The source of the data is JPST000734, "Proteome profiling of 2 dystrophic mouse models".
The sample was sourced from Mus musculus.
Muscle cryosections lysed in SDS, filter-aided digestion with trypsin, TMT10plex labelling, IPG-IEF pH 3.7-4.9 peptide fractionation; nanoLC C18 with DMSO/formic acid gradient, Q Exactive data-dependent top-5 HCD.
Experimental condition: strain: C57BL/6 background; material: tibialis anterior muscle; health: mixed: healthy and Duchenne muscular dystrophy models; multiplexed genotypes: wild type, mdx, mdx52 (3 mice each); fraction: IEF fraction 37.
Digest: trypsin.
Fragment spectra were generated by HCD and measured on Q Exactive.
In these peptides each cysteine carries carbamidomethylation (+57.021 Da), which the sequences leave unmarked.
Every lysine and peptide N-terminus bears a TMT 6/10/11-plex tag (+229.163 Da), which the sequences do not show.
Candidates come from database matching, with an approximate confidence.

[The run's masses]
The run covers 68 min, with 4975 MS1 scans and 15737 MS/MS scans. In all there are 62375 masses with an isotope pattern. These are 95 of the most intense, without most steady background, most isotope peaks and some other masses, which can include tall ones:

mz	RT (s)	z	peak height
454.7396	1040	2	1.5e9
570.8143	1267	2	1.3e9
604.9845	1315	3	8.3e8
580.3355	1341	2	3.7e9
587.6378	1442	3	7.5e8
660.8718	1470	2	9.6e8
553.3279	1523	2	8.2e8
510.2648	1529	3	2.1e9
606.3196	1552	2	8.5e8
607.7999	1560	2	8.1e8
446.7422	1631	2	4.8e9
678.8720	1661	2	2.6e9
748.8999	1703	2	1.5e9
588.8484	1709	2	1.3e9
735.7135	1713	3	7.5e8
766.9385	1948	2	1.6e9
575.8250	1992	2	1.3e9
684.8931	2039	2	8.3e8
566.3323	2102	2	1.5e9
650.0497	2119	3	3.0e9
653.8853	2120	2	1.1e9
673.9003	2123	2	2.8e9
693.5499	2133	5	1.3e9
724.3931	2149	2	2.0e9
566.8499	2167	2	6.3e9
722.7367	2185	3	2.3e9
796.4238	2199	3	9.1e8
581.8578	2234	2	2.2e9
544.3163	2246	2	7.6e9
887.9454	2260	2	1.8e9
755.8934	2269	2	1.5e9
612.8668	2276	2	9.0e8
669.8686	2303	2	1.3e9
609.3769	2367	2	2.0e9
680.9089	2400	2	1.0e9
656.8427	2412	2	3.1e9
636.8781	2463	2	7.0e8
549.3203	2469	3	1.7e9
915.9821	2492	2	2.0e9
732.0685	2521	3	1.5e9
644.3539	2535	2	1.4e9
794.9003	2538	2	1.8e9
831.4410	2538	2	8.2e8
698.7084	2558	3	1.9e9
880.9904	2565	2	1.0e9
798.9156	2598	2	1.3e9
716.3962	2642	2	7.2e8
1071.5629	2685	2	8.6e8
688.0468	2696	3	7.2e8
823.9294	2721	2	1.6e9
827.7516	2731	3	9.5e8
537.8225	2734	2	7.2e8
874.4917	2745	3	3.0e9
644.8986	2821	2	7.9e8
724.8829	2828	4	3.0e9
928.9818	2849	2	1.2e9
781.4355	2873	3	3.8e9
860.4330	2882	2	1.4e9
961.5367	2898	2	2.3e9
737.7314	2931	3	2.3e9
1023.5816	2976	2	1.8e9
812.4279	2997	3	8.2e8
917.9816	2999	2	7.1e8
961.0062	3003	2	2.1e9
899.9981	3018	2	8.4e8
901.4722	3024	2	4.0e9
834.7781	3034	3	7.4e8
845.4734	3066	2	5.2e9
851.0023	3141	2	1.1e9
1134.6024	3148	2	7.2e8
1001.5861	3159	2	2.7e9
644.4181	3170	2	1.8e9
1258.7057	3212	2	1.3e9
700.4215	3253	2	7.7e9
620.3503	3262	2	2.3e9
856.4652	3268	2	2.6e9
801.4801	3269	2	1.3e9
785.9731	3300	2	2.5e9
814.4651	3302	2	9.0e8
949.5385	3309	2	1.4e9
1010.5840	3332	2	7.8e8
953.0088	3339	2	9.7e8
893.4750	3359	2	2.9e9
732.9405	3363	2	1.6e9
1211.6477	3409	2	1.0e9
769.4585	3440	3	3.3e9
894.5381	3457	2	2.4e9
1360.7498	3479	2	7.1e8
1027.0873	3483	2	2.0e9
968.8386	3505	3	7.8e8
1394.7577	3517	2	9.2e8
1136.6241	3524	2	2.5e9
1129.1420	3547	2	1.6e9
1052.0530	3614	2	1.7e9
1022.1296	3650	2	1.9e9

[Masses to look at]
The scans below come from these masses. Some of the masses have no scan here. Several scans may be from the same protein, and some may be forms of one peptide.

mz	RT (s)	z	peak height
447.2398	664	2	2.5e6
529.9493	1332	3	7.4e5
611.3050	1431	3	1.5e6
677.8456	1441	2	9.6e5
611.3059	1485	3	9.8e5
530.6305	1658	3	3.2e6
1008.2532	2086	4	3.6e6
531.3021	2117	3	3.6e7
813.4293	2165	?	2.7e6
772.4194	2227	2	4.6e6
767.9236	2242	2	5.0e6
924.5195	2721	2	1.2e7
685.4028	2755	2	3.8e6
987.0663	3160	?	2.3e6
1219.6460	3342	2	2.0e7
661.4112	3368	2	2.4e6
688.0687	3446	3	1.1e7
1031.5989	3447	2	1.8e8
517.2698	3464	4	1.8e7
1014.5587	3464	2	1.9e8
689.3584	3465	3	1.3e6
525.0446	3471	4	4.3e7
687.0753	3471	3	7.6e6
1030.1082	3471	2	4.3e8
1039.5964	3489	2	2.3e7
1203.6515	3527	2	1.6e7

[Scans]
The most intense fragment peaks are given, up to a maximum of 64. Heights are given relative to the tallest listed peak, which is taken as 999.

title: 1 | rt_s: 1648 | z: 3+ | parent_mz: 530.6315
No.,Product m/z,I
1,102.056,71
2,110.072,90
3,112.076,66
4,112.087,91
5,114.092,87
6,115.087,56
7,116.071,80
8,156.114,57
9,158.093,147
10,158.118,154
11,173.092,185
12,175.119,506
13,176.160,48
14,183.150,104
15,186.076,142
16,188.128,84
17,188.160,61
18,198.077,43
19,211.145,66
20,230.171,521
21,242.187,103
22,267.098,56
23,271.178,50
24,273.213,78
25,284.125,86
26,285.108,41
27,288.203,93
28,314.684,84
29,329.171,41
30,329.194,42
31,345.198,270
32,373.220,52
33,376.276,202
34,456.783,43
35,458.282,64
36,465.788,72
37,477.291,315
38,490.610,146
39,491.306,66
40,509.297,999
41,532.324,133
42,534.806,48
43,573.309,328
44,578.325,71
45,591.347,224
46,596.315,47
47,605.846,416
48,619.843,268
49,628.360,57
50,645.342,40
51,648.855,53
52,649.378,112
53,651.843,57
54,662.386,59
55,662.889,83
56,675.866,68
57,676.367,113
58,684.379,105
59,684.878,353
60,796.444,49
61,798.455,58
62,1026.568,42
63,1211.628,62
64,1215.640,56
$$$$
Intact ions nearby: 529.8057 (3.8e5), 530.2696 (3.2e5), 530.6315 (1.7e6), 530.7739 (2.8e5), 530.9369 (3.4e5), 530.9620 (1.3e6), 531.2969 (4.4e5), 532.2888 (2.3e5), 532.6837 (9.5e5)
Ion assignments:
  112.087 Imm-R-NH3
  158.093 y1-NH3
  175.119 y1
  230.171 cleaved tag
  271.178 y2-NH3
  288.203 y2
  345.198 b1
  456.783 b4-H2O++
  458.282 b2
  465.788 b4++
  509.297 p-CH4SO+++
  573.309 b3
  578.325 b7++
  596.315 y6-CH4SO
  651.843 b8++
First choice: DLDKAD[-18.0106]GM[+15.9949]IR, 85%

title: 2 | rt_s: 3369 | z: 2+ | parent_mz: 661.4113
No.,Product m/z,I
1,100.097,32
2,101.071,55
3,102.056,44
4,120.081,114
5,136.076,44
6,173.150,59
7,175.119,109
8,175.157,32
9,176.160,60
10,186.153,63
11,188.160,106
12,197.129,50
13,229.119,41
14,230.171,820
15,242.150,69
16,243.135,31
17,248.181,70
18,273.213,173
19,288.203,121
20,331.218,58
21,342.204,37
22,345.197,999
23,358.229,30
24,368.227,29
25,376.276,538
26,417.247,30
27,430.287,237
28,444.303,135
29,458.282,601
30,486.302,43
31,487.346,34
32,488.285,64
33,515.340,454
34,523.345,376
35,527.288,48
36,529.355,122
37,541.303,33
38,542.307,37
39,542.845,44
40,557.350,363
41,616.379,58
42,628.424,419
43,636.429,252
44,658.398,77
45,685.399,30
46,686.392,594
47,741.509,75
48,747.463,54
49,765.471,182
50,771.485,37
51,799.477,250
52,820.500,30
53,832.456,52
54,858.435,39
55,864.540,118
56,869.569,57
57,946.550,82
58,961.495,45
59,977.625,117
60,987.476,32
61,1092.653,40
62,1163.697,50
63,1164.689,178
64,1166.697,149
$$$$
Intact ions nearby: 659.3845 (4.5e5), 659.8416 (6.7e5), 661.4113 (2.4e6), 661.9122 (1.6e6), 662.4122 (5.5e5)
Ion assignments:
  102.056 Imm-E
  120.081 Imm-F
  229.119 int. VE
  230.171 cleaved tag
  243.135 int. EL
  342.204 int. LVE
  345.197 b1
  376.276 y1
  430.287 a2
  458.282 b2
  523.345 y2
  529.355 a3
  557.350 b3
  636.429 y3
  658.398 a4
  686.392 b4
  747.463 y4-H2O
  765.471 y4
  771.485 a5
  799.477 b5
  864.540 y5
  946.550 b6
  977.625 y6
First choice: DLVELFK, 99%

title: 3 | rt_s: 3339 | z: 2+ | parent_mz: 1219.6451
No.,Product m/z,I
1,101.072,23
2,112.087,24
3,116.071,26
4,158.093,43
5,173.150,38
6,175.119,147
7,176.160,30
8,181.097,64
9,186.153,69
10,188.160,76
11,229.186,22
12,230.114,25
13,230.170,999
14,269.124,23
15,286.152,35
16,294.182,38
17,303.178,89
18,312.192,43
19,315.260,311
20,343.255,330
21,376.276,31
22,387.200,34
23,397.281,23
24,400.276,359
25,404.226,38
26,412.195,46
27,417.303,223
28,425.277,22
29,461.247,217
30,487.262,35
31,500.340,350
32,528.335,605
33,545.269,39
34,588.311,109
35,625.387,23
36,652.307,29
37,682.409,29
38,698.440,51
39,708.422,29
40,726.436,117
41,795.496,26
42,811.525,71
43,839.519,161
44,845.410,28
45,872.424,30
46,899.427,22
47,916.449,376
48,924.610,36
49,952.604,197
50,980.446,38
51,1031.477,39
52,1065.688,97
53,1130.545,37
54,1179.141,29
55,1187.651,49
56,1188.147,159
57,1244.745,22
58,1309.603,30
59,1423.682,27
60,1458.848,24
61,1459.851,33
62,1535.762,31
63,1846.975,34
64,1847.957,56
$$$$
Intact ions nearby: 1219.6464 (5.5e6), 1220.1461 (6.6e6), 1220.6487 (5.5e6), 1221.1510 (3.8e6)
Ion assignments: none made
First choice: none found

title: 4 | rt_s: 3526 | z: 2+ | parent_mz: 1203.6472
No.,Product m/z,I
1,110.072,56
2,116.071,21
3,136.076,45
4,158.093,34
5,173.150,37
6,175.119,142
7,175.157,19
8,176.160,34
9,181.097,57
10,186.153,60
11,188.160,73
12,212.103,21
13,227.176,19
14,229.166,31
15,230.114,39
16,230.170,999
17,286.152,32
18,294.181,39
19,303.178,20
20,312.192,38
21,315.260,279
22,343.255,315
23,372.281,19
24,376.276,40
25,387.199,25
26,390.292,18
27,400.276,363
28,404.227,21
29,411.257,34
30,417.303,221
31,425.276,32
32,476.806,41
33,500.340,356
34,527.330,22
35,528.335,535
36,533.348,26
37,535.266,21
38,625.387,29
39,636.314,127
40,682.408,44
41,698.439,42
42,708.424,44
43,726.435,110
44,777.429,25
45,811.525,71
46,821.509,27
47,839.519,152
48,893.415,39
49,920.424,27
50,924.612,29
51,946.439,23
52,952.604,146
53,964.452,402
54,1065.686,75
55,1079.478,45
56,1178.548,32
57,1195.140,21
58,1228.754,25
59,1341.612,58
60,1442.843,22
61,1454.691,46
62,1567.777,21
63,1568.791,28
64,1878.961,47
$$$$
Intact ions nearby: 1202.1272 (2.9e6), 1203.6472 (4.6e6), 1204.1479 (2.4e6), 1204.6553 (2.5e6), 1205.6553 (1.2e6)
Ion assignments:
  136.076 Imm-Y
  158.093 y1-NH3
  175.119 y1
  212.103 int. TQ-H2O
  227.176 int. LL
  230.114 int. TQ
  230.170 cleaved tag
  286.152 y2-NH3
  294.181 int. PTL-H2O
  303.178 y2
  312.192 int. PTL
  315.260 a1
  343.255 b1
  372.281 a2
  387.199 y3-NH3
  400.276 b2
  404.227 y3
  425.276 int. PTLL
  500.340 a3
  528.335 b3
  535.266 y4
  625.387 b4
  636.314 y5
  698.439 a5
  708.424 b5-H2O
  726.435 b5
  811.525 a6
  821.509 b6-H2O
  839.519 b6
  893.415 y8
  924.612 a7
  946.439 y9-H2O
  952.604 b7
  964.452 y9
  1065.686 b8
  1079.478 y10
  1178.548 y11
  1195.140 p-NH3++
  1228.754 b9
  1341.612 y12
  1442.843 b11
  1454.691 y13
  1567.777 y14
  1568.791 y14 isotope
  1878.961 y17
First choice: IGQPTLLLYVDAGAETMTQR, 99%

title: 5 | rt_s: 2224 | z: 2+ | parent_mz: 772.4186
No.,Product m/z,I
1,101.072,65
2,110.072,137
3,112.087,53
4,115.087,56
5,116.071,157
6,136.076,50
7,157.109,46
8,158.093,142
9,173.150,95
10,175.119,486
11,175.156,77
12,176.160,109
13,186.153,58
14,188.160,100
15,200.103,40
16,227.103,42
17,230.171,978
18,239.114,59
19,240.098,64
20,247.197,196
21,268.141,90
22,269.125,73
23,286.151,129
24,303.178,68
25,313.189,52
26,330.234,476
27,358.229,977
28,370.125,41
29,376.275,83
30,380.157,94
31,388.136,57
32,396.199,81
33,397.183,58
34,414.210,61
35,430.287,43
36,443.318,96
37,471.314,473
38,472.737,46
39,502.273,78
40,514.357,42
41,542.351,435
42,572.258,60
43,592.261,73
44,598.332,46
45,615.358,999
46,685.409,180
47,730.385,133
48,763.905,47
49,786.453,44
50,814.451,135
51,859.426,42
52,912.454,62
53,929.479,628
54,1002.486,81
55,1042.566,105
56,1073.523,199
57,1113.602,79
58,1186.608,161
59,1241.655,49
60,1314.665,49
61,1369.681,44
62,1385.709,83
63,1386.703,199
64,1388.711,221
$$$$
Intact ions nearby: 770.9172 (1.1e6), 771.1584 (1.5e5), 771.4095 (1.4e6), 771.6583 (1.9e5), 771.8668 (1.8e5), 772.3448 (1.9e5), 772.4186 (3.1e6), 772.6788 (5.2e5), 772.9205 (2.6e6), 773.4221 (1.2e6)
Ion assignments:
  101.072 Imm-Q
  112.087 Imm-R-NH3
  157.109 y1-H2O
  158.093 y1-NH3
  175.119 y1
  200.103 int. AQ
  230.171 cleaved tag
  286.151 y2-NH3
  303.178 y2
  313.189 int. LAQ
  330.234 a1
  358.229 b1
  370.125 int. E[+14.0157]ED-H2O
  388.136 int. E[+14.0157]ED
  414.210 y3-NH3
  443.318 a2
  471.314 b2
  502.273 y4
  514.357 a3
  542.351 b3
  598.332 y5-NH3
  615.358 y5
  685.409 b4
  730.385 y6
  763.905 p-NH3++
  786.453 a5
  814.451 b5
  859.426 y7
  912.454 b6-NH3
  929.479 b6
  1002.486 y8
  1042.566 b7
  1073.523 y9
  1113.602 b8
  1186.608 y10
  1241.655 b9
First choice: QLAE[+14.0157]EDLAQQR, 90%

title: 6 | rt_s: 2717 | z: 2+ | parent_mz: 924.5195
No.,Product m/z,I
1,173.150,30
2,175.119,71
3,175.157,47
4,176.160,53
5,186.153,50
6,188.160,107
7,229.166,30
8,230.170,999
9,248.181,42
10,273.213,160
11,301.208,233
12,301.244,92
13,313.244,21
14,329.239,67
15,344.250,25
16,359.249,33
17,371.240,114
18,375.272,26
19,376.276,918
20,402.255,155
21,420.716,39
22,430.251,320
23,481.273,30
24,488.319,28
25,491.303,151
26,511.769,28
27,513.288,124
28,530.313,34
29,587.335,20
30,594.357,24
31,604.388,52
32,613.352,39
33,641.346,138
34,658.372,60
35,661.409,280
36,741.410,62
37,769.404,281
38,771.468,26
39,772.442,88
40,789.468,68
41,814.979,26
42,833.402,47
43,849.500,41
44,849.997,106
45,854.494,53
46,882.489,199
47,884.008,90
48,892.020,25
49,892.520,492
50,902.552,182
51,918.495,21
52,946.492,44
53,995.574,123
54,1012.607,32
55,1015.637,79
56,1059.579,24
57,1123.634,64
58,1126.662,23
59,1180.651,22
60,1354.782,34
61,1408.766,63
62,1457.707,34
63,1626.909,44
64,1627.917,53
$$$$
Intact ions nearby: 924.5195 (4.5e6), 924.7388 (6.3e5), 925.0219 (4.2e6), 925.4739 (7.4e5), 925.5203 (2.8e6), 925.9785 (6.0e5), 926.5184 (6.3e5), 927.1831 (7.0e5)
Ion assignments:
  230.170 cleaved tag
  273.213 a1
  301.208 b1
  359.249 y1-NH3
  376.276 y1
  402.255 a2
  430.251 b2
  491.303 y2
  513.288 b3-CH4SO
  604.388 y3
  641.346 b4-CH4SO
  661.409 y4
  769.404 b5-CH4SO
  772.442 y5-NH3
  789.468 y5
  833.402 b5
  882.489 b6-CH4SO
  892.520 p-CH4SO++
  902.552 y6
  918.495 a6
  946.492 b6
  995.574 b7-CH4SO
  1015.637 y7
  1059.579 b7
  1123.634 b8-CH4SO
  1126.662 y8-NH3
  1180.651 b9-CH4SO
  1408.766 b11-CH4SO
First choice: AEM[+15.9949]QQILQGLDK, 99%

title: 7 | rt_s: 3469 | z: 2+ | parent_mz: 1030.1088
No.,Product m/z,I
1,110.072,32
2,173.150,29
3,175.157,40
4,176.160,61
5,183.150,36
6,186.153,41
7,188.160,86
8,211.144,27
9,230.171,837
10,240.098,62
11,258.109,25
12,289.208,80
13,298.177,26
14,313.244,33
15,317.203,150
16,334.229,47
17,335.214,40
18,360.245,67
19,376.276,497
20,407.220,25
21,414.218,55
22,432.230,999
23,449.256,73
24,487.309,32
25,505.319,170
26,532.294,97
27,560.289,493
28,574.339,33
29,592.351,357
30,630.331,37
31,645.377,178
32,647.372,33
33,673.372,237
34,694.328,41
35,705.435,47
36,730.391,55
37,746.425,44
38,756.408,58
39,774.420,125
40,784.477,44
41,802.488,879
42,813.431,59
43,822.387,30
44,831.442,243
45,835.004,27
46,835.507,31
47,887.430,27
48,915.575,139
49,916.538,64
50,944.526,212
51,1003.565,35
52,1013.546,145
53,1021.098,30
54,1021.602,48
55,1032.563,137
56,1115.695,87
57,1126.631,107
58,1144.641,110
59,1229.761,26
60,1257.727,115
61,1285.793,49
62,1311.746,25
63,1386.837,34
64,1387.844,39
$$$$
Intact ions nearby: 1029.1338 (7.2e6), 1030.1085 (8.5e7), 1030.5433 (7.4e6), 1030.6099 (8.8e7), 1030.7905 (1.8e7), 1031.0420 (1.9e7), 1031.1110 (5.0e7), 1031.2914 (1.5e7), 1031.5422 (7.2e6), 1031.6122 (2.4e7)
Ion assignments:
  183.150 int. LP-CO
  211.144 int. LP
  230.171 cleaved tag
  289.208 a1
  298.177 int. PLS
  317.203 b1
  376.276 y1
  414.218 b2-H2O
  432.230 b2
  487.309 y2-H2O
  505.319 y2
  532.294 a3
  560.289 b3
  574.339 y3-H2O
  592.351 y3
  645.377 a4
  673.372 b4
  705.435 y4
  746.425 a5
  756.408 b5-H2O
  774.420 b5
  784.477 y5-H2O
  802.488 y5
  813.431 b6-H2O
  831.442 b6
  915.575 y6
  944.526 b7
  1013.546 b8-H2O
  1021.098 p-H2O++
  1021.602 p-NH3++
  1115.695 y8
  1126.631 b9-H2O
  1144.641 b9
  1257.727 b10
  1285.793 y10
  1386.837 y11
  1387.844 y11 isotope
First choice: SDQLTGLSLLPLSEK, 99%

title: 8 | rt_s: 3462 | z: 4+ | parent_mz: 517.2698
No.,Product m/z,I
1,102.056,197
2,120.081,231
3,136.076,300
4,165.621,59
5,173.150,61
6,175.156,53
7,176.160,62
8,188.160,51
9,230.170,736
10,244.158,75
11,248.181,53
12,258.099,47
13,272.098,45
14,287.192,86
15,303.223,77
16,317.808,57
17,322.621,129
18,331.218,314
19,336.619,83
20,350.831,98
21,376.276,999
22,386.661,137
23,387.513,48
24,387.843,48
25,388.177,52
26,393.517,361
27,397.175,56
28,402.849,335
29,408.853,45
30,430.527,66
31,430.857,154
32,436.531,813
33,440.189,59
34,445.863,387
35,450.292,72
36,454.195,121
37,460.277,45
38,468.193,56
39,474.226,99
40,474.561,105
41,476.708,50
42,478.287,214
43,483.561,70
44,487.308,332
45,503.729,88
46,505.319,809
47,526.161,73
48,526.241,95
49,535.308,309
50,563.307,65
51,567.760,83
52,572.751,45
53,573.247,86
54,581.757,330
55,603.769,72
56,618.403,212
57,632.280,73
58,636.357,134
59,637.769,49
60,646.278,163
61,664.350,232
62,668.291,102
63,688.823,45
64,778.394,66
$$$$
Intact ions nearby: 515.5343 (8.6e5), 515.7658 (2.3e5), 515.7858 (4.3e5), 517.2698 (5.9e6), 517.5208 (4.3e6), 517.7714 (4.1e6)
Ion assignments:
  102.056 Imm-E
  120.081 Imm-F
  136.076 Imm-Y
  230.170 cleaved tag
  244.158 y2-H2O++
  303.223 a1
  331.218 b1
  376.276 y1
  450.292 a2
  460.277 b2-H2O
  478.287 b2
  487.308 y2-H2O
  505.319 y2
  535.308 b3
  563.307 y7++
  618.403 y3
  636.357 a4
  664.350 b4
  778.394 b5
First choice: TFGENYVQELLEK, carrying a calcium ion in place of two protons (+37.947 Da) at an undetermined site, 90%

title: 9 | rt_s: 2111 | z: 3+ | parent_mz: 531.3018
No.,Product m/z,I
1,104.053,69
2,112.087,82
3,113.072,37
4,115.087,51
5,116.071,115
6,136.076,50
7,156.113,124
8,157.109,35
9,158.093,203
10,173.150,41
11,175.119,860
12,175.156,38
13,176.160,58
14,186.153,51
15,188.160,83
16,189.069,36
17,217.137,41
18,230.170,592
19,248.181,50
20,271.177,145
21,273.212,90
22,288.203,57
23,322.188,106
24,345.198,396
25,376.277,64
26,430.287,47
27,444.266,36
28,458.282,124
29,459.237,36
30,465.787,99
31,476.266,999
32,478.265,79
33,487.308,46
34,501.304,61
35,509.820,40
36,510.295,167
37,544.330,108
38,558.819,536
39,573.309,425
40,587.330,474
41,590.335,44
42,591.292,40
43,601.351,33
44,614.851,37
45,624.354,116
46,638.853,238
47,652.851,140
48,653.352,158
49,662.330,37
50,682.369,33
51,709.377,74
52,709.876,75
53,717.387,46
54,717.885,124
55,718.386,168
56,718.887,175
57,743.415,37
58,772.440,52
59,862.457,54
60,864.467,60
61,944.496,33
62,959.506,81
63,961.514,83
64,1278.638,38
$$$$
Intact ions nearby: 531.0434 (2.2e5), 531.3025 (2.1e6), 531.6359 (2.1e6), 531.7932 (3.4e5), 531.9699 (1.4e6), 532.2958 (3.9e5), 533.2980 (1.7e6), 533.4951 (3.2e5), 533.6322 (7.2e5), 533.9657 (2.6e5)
Against scan 1, the neutral mass is about 2.01 Da heavier. Recurring here: scan 1's b1, b2, b3, b4++, y1 and y2. Moved by the same mass, divided by the ion's charge: scan 1's b8++ to 652.851.
Ion assignments:
  104.053 Imm-M
  112.087 Imm-R-NH3
  157.109 y1-H2O
  158.093 y1-NH3
  175.119 y1
  189.069 int. GM
  230.170 cleaved tag
  271.177 y2-NH3
  288.203 y2
  345.198 b1
  430.287 a2
  458.282 b2
  459.237 y4-NH3
  465.787 b4++
  476.266 y4
  501.304 b5++
  510.295 y7++
  544.330 int. DKA
  558.819 b6++
  573.309 b3
  587.330 b7++
  591.292 y5
  601.351 int. KADG
  624.354 y9++
  652.851 b8++
  653.352 b8++ isotope
  662.330 y6
First choice: DLDKADGMIR, 99%

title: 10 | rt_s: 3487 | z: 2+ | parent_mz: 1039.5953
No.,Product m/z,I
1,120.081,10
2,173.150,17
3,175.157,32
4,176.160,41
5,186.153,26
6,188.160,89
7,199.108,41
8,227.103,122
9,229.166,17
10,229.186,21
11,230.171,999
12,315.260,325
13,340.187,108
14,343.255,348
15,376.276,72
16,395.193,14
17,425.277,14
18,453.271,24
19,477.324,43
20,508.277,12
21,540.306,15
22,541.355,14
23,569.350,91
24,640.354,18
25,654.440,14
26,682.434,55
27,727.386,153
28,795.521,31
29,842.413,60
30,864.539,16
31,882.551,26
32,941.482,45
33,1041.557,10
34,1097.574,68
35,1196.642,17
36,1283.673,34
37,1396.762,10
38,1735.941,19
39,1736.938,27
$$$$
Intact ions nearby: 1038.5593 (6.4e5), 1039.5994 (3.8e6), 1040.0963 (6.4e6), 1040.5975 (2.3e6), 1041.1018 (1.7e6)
Ion assignments:
  199.108 int. PE-CO
  227.103 int. PE
  230.171 cleaved tag
  315.260 a1
  340.187 int. PEL
  343.255 b1
  376.276 y1
  453.271 int. PELL
  477.324 y2
  540.306 int. PELLS
  541.355 a3
  569.350 b3
  640.354 y3
  654.440 a4
  682.434 b4
  727.386 y4
  795.521 b5
  842.413 y5
  864.539 b6-H2O
  882.551 b6
  941.482 y6
  1097.574 y8
  1196.642 y9
  1283.673 y10
  1396.762 y11
  1735.941 y14
  1736.938 y14 isotope
First choice: IPELLSVGVVDSM[+31.9898]TK, 90%

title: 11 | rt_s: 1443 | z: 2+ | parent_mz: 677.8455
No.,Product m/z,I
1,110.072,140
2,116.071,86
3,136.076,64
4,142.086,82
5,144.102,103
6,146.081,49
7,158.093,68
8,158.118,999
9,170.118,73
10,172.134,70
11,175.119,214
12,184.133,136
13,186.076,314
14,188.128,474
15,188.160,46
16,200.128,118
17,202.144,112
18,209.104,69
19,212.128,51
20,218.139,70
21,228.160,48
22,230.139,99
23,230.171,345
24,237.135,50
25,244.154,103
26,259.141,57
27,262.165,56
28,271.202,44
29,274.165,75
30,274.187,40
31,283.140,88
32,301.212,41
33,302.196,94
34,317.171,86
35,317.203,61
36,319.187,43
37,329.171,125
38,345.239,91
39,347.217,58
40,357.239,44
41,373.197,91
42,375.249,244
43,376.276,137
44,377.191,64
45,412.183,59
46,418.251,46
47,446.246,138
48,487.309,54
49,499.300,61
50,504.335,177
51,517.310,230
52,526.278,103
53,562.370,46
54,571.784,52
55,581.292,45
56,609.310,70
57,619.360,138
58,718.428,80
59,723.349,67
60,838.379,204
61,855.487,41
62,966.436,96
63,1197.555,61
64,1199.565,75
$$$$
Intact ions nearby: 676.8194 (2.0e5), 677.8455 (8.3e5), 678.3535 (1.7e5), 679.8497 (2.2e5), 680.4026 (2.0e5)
Ion assignments:
  136.076 Imm-Y
  158.093 y1-NH3
  175.119 y1
  230.171 cleaved tag
  259.141 y2-NH3
  317.203 b1
  418.251 a2
  446.246 b2
  499.300 y4-H2O
  517.310 y4
  609.310 b3
  723.349 b4
  838.379 b5
  966.436 b6
First choice: SEYNDQLTR, 99%

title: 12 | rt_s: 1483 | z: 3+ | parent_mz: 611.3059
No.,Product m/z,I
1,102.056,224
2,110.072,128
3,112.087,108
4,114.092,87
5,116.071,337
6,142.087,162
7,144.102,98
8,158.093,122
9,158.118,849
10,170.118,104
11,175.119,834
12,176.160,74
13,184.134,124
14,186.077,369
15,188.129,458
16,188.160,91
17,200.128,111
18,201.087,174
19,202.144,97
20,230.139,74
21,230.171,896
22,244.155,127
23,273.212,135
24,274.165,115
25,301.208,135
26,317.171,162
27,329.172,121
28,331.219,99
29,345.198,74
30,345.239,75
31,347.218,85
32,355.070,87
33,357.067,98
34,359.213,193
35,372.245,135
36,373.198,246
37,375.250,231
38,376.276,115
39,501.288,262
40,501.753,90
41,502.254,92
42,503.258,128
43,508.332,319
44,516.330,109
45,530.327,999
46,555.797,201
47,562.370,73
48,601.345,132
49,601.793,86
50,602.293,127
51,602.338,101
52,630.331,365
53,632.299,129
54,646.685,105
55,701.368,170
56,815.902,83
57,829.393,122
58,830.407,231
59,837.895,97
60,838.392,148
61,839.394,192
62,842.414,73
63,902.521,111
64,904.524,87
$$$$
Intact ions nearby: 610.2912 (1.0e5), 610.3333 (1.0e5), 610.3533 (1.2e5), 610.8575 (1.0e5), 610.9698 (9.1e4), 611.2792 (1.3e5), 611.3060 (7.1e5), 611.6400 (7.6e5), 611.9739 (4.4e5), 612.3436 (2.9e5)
Ion assignments:
  102.056 Imm-E
  112.087 Imm-R-NH3
  158.093 y1-NH3
  175.119 y1
  230.171 cleaved tag
  273.212 a1
  301.208 b1
  372.245 b2
  501.288 b3
  501.753 y8++
  502.254 y8++ isotope
  503.258 y4
  601.793 y10++
  602.293 y10++ isotope
  602.338 a4
  630.331 b4
  632.299 y5
  701.368 b5
  829.393 b13++
  830.407 b6
  842.414 y7-NH3
First choice: AAEEAEE[+14.0157]AREQAER, 85%

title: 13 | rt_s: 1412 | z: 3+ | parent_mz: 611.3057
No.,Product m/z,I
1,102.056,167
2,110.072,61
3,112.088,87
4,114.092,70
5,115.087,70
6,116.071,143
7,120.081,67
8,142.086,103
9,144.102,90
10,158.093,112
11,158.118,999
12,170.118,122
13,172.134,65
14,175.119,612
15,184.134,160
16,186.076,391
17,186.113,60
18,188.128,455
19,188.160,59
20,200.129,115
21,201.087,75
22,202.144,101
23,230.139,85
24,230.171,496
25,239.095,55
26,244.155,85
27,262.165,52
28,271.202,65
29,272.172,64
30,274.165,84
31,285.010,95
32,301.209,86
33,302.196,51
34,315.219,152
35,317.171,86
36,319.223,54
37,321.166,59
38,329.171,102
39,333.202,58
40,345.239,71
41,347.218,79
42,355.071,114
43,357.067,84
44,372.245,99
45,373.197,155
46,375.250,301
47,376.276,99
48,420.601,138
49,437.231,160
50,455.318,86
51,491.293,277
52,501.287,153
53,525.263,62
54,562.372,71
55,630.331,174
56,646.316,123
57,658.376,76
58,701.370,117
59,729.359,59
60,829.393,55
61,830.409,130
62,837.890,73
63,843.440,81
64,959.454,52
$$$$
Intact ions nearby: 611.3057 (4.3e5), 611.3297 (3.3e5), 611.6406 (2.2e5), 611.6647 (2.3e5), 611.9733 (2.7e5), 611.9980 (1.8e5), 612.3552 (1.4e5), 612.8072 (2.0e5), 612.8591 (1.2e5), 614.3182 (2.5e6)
The same precursor as scan 12. A modification may sit on another residue here, which would move the fragments between the two sites. Shared peaks include scan 12's b1, b2, b3, b4, b5, b6, b13++ and y1.
Ion assignments:
  102.056 Imm-E
  112.088 Imm-R-NH3
  158.093 y1-NH3
  175.119 y1
  230.171 cleaved tag
  301.209 b1
  372.245 b2
  437.231 y7++
  501.287 b3
  630.331 b4
  646.316 y5
  701.370 b5
  729.359 b11++
  829.393 b13++
  830.409 b6
  959.454 b7
First choice: AAEEAEEARE[+14.0157]QAER, 75%; else AAEEAEEAREQAE[+14.0157]R, 15%

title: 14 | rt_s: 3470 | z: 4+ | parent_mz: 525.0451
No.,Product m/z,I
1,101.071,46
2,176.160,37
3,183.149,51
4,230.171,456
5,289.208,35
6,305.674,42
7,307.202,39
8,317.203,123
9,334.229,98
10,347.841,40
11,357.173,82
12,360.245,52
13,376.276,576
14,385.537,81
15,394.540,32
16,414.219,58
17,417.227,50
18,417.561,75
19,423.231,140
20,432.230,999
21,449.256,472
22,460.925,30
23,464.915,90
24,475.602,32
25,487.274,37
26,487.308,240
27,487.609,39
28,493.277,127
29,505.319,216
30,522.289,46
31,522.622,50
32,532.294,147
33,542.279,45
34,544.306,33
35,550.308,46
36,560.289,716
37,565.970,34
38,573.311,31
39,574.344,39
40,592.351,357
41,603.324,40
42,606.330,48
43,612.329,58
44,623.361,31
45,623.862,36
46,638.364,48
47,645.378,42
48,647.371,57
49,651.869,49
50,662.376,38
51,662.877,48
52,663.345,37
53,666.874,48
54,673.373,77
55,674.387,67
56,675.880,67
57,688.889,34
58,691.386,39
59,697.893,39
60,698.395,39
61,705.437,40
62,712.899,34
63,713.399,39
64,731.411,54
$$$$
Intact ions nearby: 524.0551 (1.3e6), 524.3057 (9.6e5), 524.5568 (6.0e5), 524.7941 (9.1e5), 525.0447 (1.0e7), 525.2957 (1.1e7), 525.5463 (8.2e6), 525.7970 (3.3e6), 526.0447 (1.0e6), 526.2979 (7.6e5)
Ion assignments: none made
First choice: none found

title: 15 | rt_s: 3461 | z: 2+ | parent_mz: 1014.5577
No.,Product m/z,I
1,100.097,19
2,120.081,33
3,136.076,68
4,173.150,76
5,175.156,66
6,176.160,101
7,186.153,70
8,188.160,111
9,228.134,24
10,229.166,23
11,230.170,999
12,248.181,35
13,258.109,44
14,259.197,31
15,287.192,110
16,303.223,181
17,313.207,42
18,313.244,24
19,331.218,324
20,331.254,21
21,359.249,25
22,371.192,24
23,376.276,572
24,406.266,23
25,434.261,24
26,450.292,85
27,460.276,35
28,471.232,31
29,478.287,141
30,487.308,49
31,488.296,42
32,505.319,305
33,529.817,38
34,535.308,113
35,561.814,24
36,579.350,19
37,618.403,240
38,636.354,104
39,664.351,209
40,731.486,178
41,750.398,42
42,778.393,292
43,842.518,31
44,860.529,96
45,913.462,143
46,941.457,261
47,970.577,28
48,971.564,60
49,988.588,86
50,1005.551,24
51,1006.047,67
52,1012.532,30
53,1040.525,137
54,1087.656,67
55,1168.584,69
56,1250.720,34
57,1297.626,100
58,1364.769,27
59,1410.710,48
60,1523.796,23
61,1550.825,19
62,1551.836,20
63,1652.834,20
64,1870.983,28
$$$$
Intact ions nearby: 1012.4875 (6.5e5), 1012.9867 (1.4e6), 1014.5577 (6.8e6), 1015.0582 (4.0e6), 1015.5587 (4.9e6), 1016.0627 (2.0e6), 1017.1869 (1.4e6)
Compared with scan 8, this peptide measures about 37.95 Da lighter. Recurring here: scan 8's b1, b2, b3, b4, b5, y1, y2 and y3.
Ion assignments:
  120.081 Imm-F
  136.076 Imm-Y
  228.134 int. VQ
  230.170 cleaved tag
  258.109 int. QE
  303.223 a1
  331.218 b1
  359.249 y1-NH3
  371.192 int. QEL
  376.276 y1
  450.292 a2
  460.276 b2-H2O
  478.287 b2
  487.308 y2-H2O
  488.296 y2-NH3
  505.319 y2
  535.308 b3
  618.403 y3
  636.354 a4
  664.351 b4
  731.486 y4
  750.398 a5
  778.393 b5
  842.518 y5-H2O
  860.529 y5
  913.462 a6
  941.457 b6
  970.577 y6-H2O
  971.564 y6-NH3
  988.588 y6
  1005.551 p-H2O++
  1006.047 p-NH3++
  1012.532 a7
  1040.525 b7
  1087.656 y7
  1168.584 b8
  1250.720 y8
  1297.626 b9
  1364.769 y9
  1410.710 b10
  1523.796 b11
  1550.825 y11
  1551.836 y11 isotope
  1652.834 b12
First choice: TFGENYVQELLEK, 99%

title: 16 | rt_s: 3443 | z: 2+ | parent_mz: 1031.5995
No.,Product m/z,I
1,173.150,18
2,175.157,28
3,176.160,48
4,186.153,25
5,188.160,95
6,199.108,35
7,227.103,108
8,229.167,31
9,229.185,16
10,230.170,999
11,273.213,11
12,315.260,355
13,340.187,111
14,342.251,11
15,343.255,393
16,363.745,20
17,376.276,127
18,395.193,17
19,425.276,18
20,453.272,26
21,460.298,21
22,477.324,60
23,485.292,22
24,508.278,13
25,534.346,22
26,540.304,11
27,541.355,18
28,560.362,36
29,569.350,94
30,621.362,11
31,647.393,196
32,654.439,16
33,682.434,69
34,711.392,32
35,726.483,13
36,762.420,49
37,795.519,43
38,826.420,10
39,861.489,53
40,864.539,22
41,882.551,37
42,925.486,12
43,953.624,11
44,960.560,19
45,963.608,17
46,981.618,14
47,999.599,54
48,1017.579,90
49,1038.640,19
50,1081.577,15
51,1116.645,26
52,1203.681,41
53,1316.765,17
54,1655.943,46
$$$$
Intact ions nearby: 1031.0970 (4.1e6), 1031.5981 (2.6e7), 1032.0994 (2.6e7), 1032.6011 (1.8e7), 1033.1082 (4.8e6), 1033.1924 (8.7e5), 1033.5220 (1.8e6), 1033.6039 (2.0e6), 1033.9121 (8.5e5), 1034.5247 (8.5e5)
Against scan 10, the neutral mass is about 15.99 Da lighter. Shared peaks include scan 10's b1, b3, b4, b5, b6, y1 and y2. Shifted by that mass: that scan's y4 to 711.392, y5 to 826.420, y6 to 925.486, y8 to 1081.577.
Ion assignments:
  230.170 cleaved tag
  315.260 a1
  340.187 int. PEL
  343.255 b1
  376.276 y1
  453.272 int. PELL
  460.298 y2-NH3
  477.324 y2
  540.304 int. PELLS
  541.355 a3
  560.362 y3-CH4SO
  569.350 b3
  647.393 y4-CH4SO
  654.439 a4
  682.434 b4
  711.392 y4
  762.420 y5-CH4SO
  795.519 b5
  826.420 y5
  861.489 y6-CH4SO
  864.539 b6-H2O
  882.551 b6
  925.486 y6
  953.624 a7
  960.560 y7-CH4SO
  963.608 b7-H2O
  981.618 b7
  999.599 p-CH4SO++
  1017.579 y8-CH4SO
  1038.640 b8
  1081.577 y8
  1116.645 y9-CH4SO
  1203.681 y10-CH4SO
  1316.765 y11-CH4SO
  1655.943 y14-CH4SO
First choice: IPELLSVGVVDSM[+15.9949]TK, 99%

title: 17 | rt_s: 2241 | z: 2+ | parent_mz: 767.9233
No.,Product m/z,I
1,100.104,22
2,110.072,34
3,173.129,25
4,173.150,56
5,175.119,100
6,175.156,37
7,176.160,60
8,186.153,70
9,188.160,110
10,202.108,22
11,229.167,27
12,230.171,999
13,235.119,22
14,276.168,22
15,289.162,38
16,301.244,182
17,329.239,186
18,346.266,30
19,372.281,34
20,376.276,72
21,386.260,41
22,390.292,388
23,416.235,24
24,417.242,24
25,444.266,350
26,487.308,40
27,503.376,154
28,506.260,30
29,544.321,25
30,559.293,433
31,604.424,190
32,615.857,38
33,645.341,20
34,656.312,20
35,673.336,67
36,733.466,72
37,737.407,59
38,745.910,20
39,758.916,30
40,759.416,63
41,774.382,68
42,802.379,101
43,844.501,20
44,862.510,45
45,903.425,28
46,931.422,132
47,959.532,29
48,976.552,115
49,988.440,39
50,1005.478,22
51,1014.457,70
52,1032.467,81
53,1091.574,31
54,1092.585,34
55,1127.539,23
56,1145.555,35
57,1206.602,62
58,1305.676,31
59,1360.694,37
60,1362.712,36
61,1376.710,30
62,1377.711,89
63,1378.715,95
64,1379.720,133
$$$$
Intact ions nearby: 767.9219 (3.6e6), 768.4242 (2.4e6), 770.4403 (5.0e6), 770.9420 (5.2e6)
Ion assignments: none made
First choice: not identified

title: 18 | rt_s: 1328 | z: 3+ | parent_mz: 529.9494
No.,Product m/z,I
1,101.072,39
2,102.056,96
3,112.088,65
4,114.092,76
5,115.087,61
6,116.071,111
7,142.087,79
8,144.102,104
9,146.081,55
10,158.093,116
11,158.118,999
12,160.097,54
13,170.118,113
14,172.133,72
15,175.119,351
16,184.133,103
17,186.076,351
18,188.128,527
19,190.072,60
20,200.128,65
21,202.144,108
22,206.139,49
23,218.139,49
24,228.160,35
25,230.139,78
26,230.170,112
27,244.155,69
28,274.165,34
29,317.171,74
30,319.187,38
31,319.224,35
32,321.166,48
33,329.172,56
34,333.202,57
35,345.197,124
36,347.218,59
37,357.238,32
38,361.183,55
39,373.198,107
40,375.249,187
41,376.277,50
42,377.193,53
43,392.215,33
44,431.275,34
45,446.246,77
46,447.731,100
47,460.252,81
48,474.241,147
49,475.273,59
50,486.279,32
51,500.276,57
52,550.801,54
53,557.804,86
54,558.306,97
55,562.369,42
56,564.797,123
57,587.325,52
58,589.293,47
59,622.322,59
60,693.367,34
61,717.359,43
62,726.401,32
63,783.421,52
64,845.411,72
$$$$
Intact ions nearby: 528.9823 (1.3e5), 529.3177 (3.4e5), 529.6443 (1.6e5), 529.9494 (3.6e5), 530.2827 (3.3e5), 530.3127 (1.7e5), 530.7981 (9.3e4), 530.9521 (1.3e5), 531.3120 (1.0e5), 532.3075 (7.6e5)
Ion assignments:
  101.072 Imm-Q
  102.056 Imm-E
  112.088 Imm-R-NH3
  158.093 y1-NH3
  175.119 y1
  230.170 cleaved tag
  345.197 b1
  361.183 y3
  392.215 b5-NH3++
  446.246 a2
  460.252 y4
  474.241 b2
  500.276 b7++
  557.804 y10++
  558.306 y10++ isotope
  564.797 b8++
  587.325 b3
  589.293 y5
  622.322 y11++
  717.359 y6
  726.401 b4-NH3
  783.421 b5-NH3
  845.411 y8
First choice: DELRGAQEVGER, 99%

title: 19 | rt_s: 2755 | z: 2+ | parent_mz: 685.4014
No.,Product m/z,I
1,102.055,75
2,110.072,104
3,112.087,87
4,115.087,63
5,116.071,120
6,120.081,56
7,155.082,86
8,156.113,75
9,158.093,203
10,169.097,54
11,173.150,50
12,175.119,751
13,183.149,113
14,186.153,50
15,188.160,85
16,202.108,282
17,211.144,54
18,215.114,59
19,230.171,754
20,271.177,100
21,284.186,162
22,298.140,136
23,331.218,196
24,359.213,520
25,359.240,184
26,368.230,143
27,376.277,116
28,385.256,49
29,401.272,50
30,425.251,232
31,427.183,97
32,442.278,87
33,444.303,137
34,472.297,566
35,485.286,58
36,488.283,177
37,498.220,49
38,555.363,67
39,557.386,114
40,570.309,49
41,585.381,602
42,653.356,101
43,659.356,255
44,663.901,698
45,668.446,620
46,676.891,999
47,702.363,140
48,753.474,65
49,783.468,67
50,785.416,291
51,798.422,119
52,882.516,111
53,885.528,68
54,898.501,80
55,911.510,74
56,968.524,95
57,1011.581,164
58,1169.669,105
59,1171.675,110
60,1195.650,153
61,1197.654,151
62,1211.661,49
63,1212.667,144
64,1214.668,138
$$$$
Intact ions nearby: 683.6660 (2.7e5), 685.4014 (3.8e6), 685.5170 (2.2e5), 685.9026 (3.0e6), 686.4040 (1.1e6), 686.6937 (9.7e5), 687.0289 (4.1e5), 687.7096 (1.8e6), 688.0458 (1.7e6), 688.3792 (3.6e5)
Ion assignments:
  102.055 Imm-E
  112.087 Imm-R-NH3
  158.093 y1-NH3
  169.097 int. PA
  175.119 y1
  183.149 int. IP-CO
  211.144 int. IP
  230.171 cleaved tag
  271.177 y2-NH3
  298.140 int. PAE
  331.218 a1
  359.213 b1
  359.240 y3
  427.183 int. PAEE
  444.303 a2
  472.297 b2
  488.283 y4
  498.220 int. PAEEA
  557.386 a3
  585.381 b3
  676.891 p-NH3++
  753.474 b5
  785.416 y7
  882.516 b6
  898.501 y8
  1011.581 y9
First choice: ELIPAEEALR, 99%

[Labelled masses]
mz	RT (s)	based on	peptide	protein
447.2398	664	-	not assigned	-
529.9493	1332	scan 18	DELRGAQEVGER	Plec
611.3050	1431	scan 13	AAEEAEEARE[+14.0157]QAER (site uncertain)	Plec
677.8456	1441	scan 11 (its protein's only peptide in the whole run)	SEYNDQLTR	Cpt2 (rests on one peptide)
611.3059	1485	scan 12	AAEEAEE[+14.0157]AREQAER	Plec
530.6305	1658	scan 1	DLDKAD[-18.0106]GM[+15.9949]IR	Plec
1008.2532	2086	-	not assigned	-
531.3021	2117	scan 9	DLDKADGMIR	Plec
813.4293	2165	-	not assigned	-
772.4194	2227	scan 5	QLAE[+14.0157]EDLAQQR	Plec
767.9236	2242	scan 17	not assigned	-
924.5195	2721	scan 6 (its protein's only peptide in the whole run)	AEM[+15.9949]QQILQGLDK	Asl (rests on one peptide)
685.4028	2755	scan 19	ELIPAEEALR	Plec
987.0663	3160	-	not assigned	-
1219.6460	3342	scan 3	not assigned	-
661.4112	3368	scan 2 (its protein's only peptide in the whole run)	DLVELFK	Ppp1r27 (rests on one peptide)
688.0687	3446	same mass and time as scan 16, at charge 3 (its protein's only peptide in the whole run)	IPELLSVGVVDSM[+15.9949]TK	Serpinb1a (rests on one peptide)
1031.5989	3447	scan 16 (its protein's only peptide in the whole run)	IPELLSVGVVDSM[+15.9949]TK	Serpinb1a (rests on one peptide)
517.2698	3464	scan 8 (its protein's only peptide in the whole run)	TFGENYVQELLEK with a calcium ion in place of two protons (+37.947 Da) (unlocalised)	Plpbp (rests on one peptide)
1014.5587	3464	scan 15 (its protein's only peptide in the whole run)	TFGENYVQELLEK	Plpbp (rests on one peptide)
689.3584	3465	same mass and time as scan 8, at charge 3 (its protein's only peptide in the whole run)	TFGENYVQELLEK and a calcium ion in place of two protons (+37.947 Da), position not fixed by the fragments	Plpbp (rests on one peptide)
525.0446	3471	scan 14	not assigned	-
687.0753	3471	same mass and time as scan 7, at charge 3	SDQLTGLSLLPLSEK	Plec
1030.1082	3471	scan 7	SDQLTGLSLLPLSEK	Plec
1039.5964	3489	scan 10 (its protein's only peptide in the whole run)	IPELLSVGVVDSM[+31.9898]TK	Serpinb1a (rests on one peptide)
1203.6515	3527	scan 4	IGQPTLLLYVDAGAETMTQR	Ak1

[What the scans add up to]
- Scans 1, 5, 7, 9, 12, 13, 18 and 19: 6 peptides of Plectin (Plec, Q9QXS1). These scans cover residues 589-598, 1296-1307, 2234-2247, 2440-2450, 3345-3359 and 3933-3942 of its 4691 residues.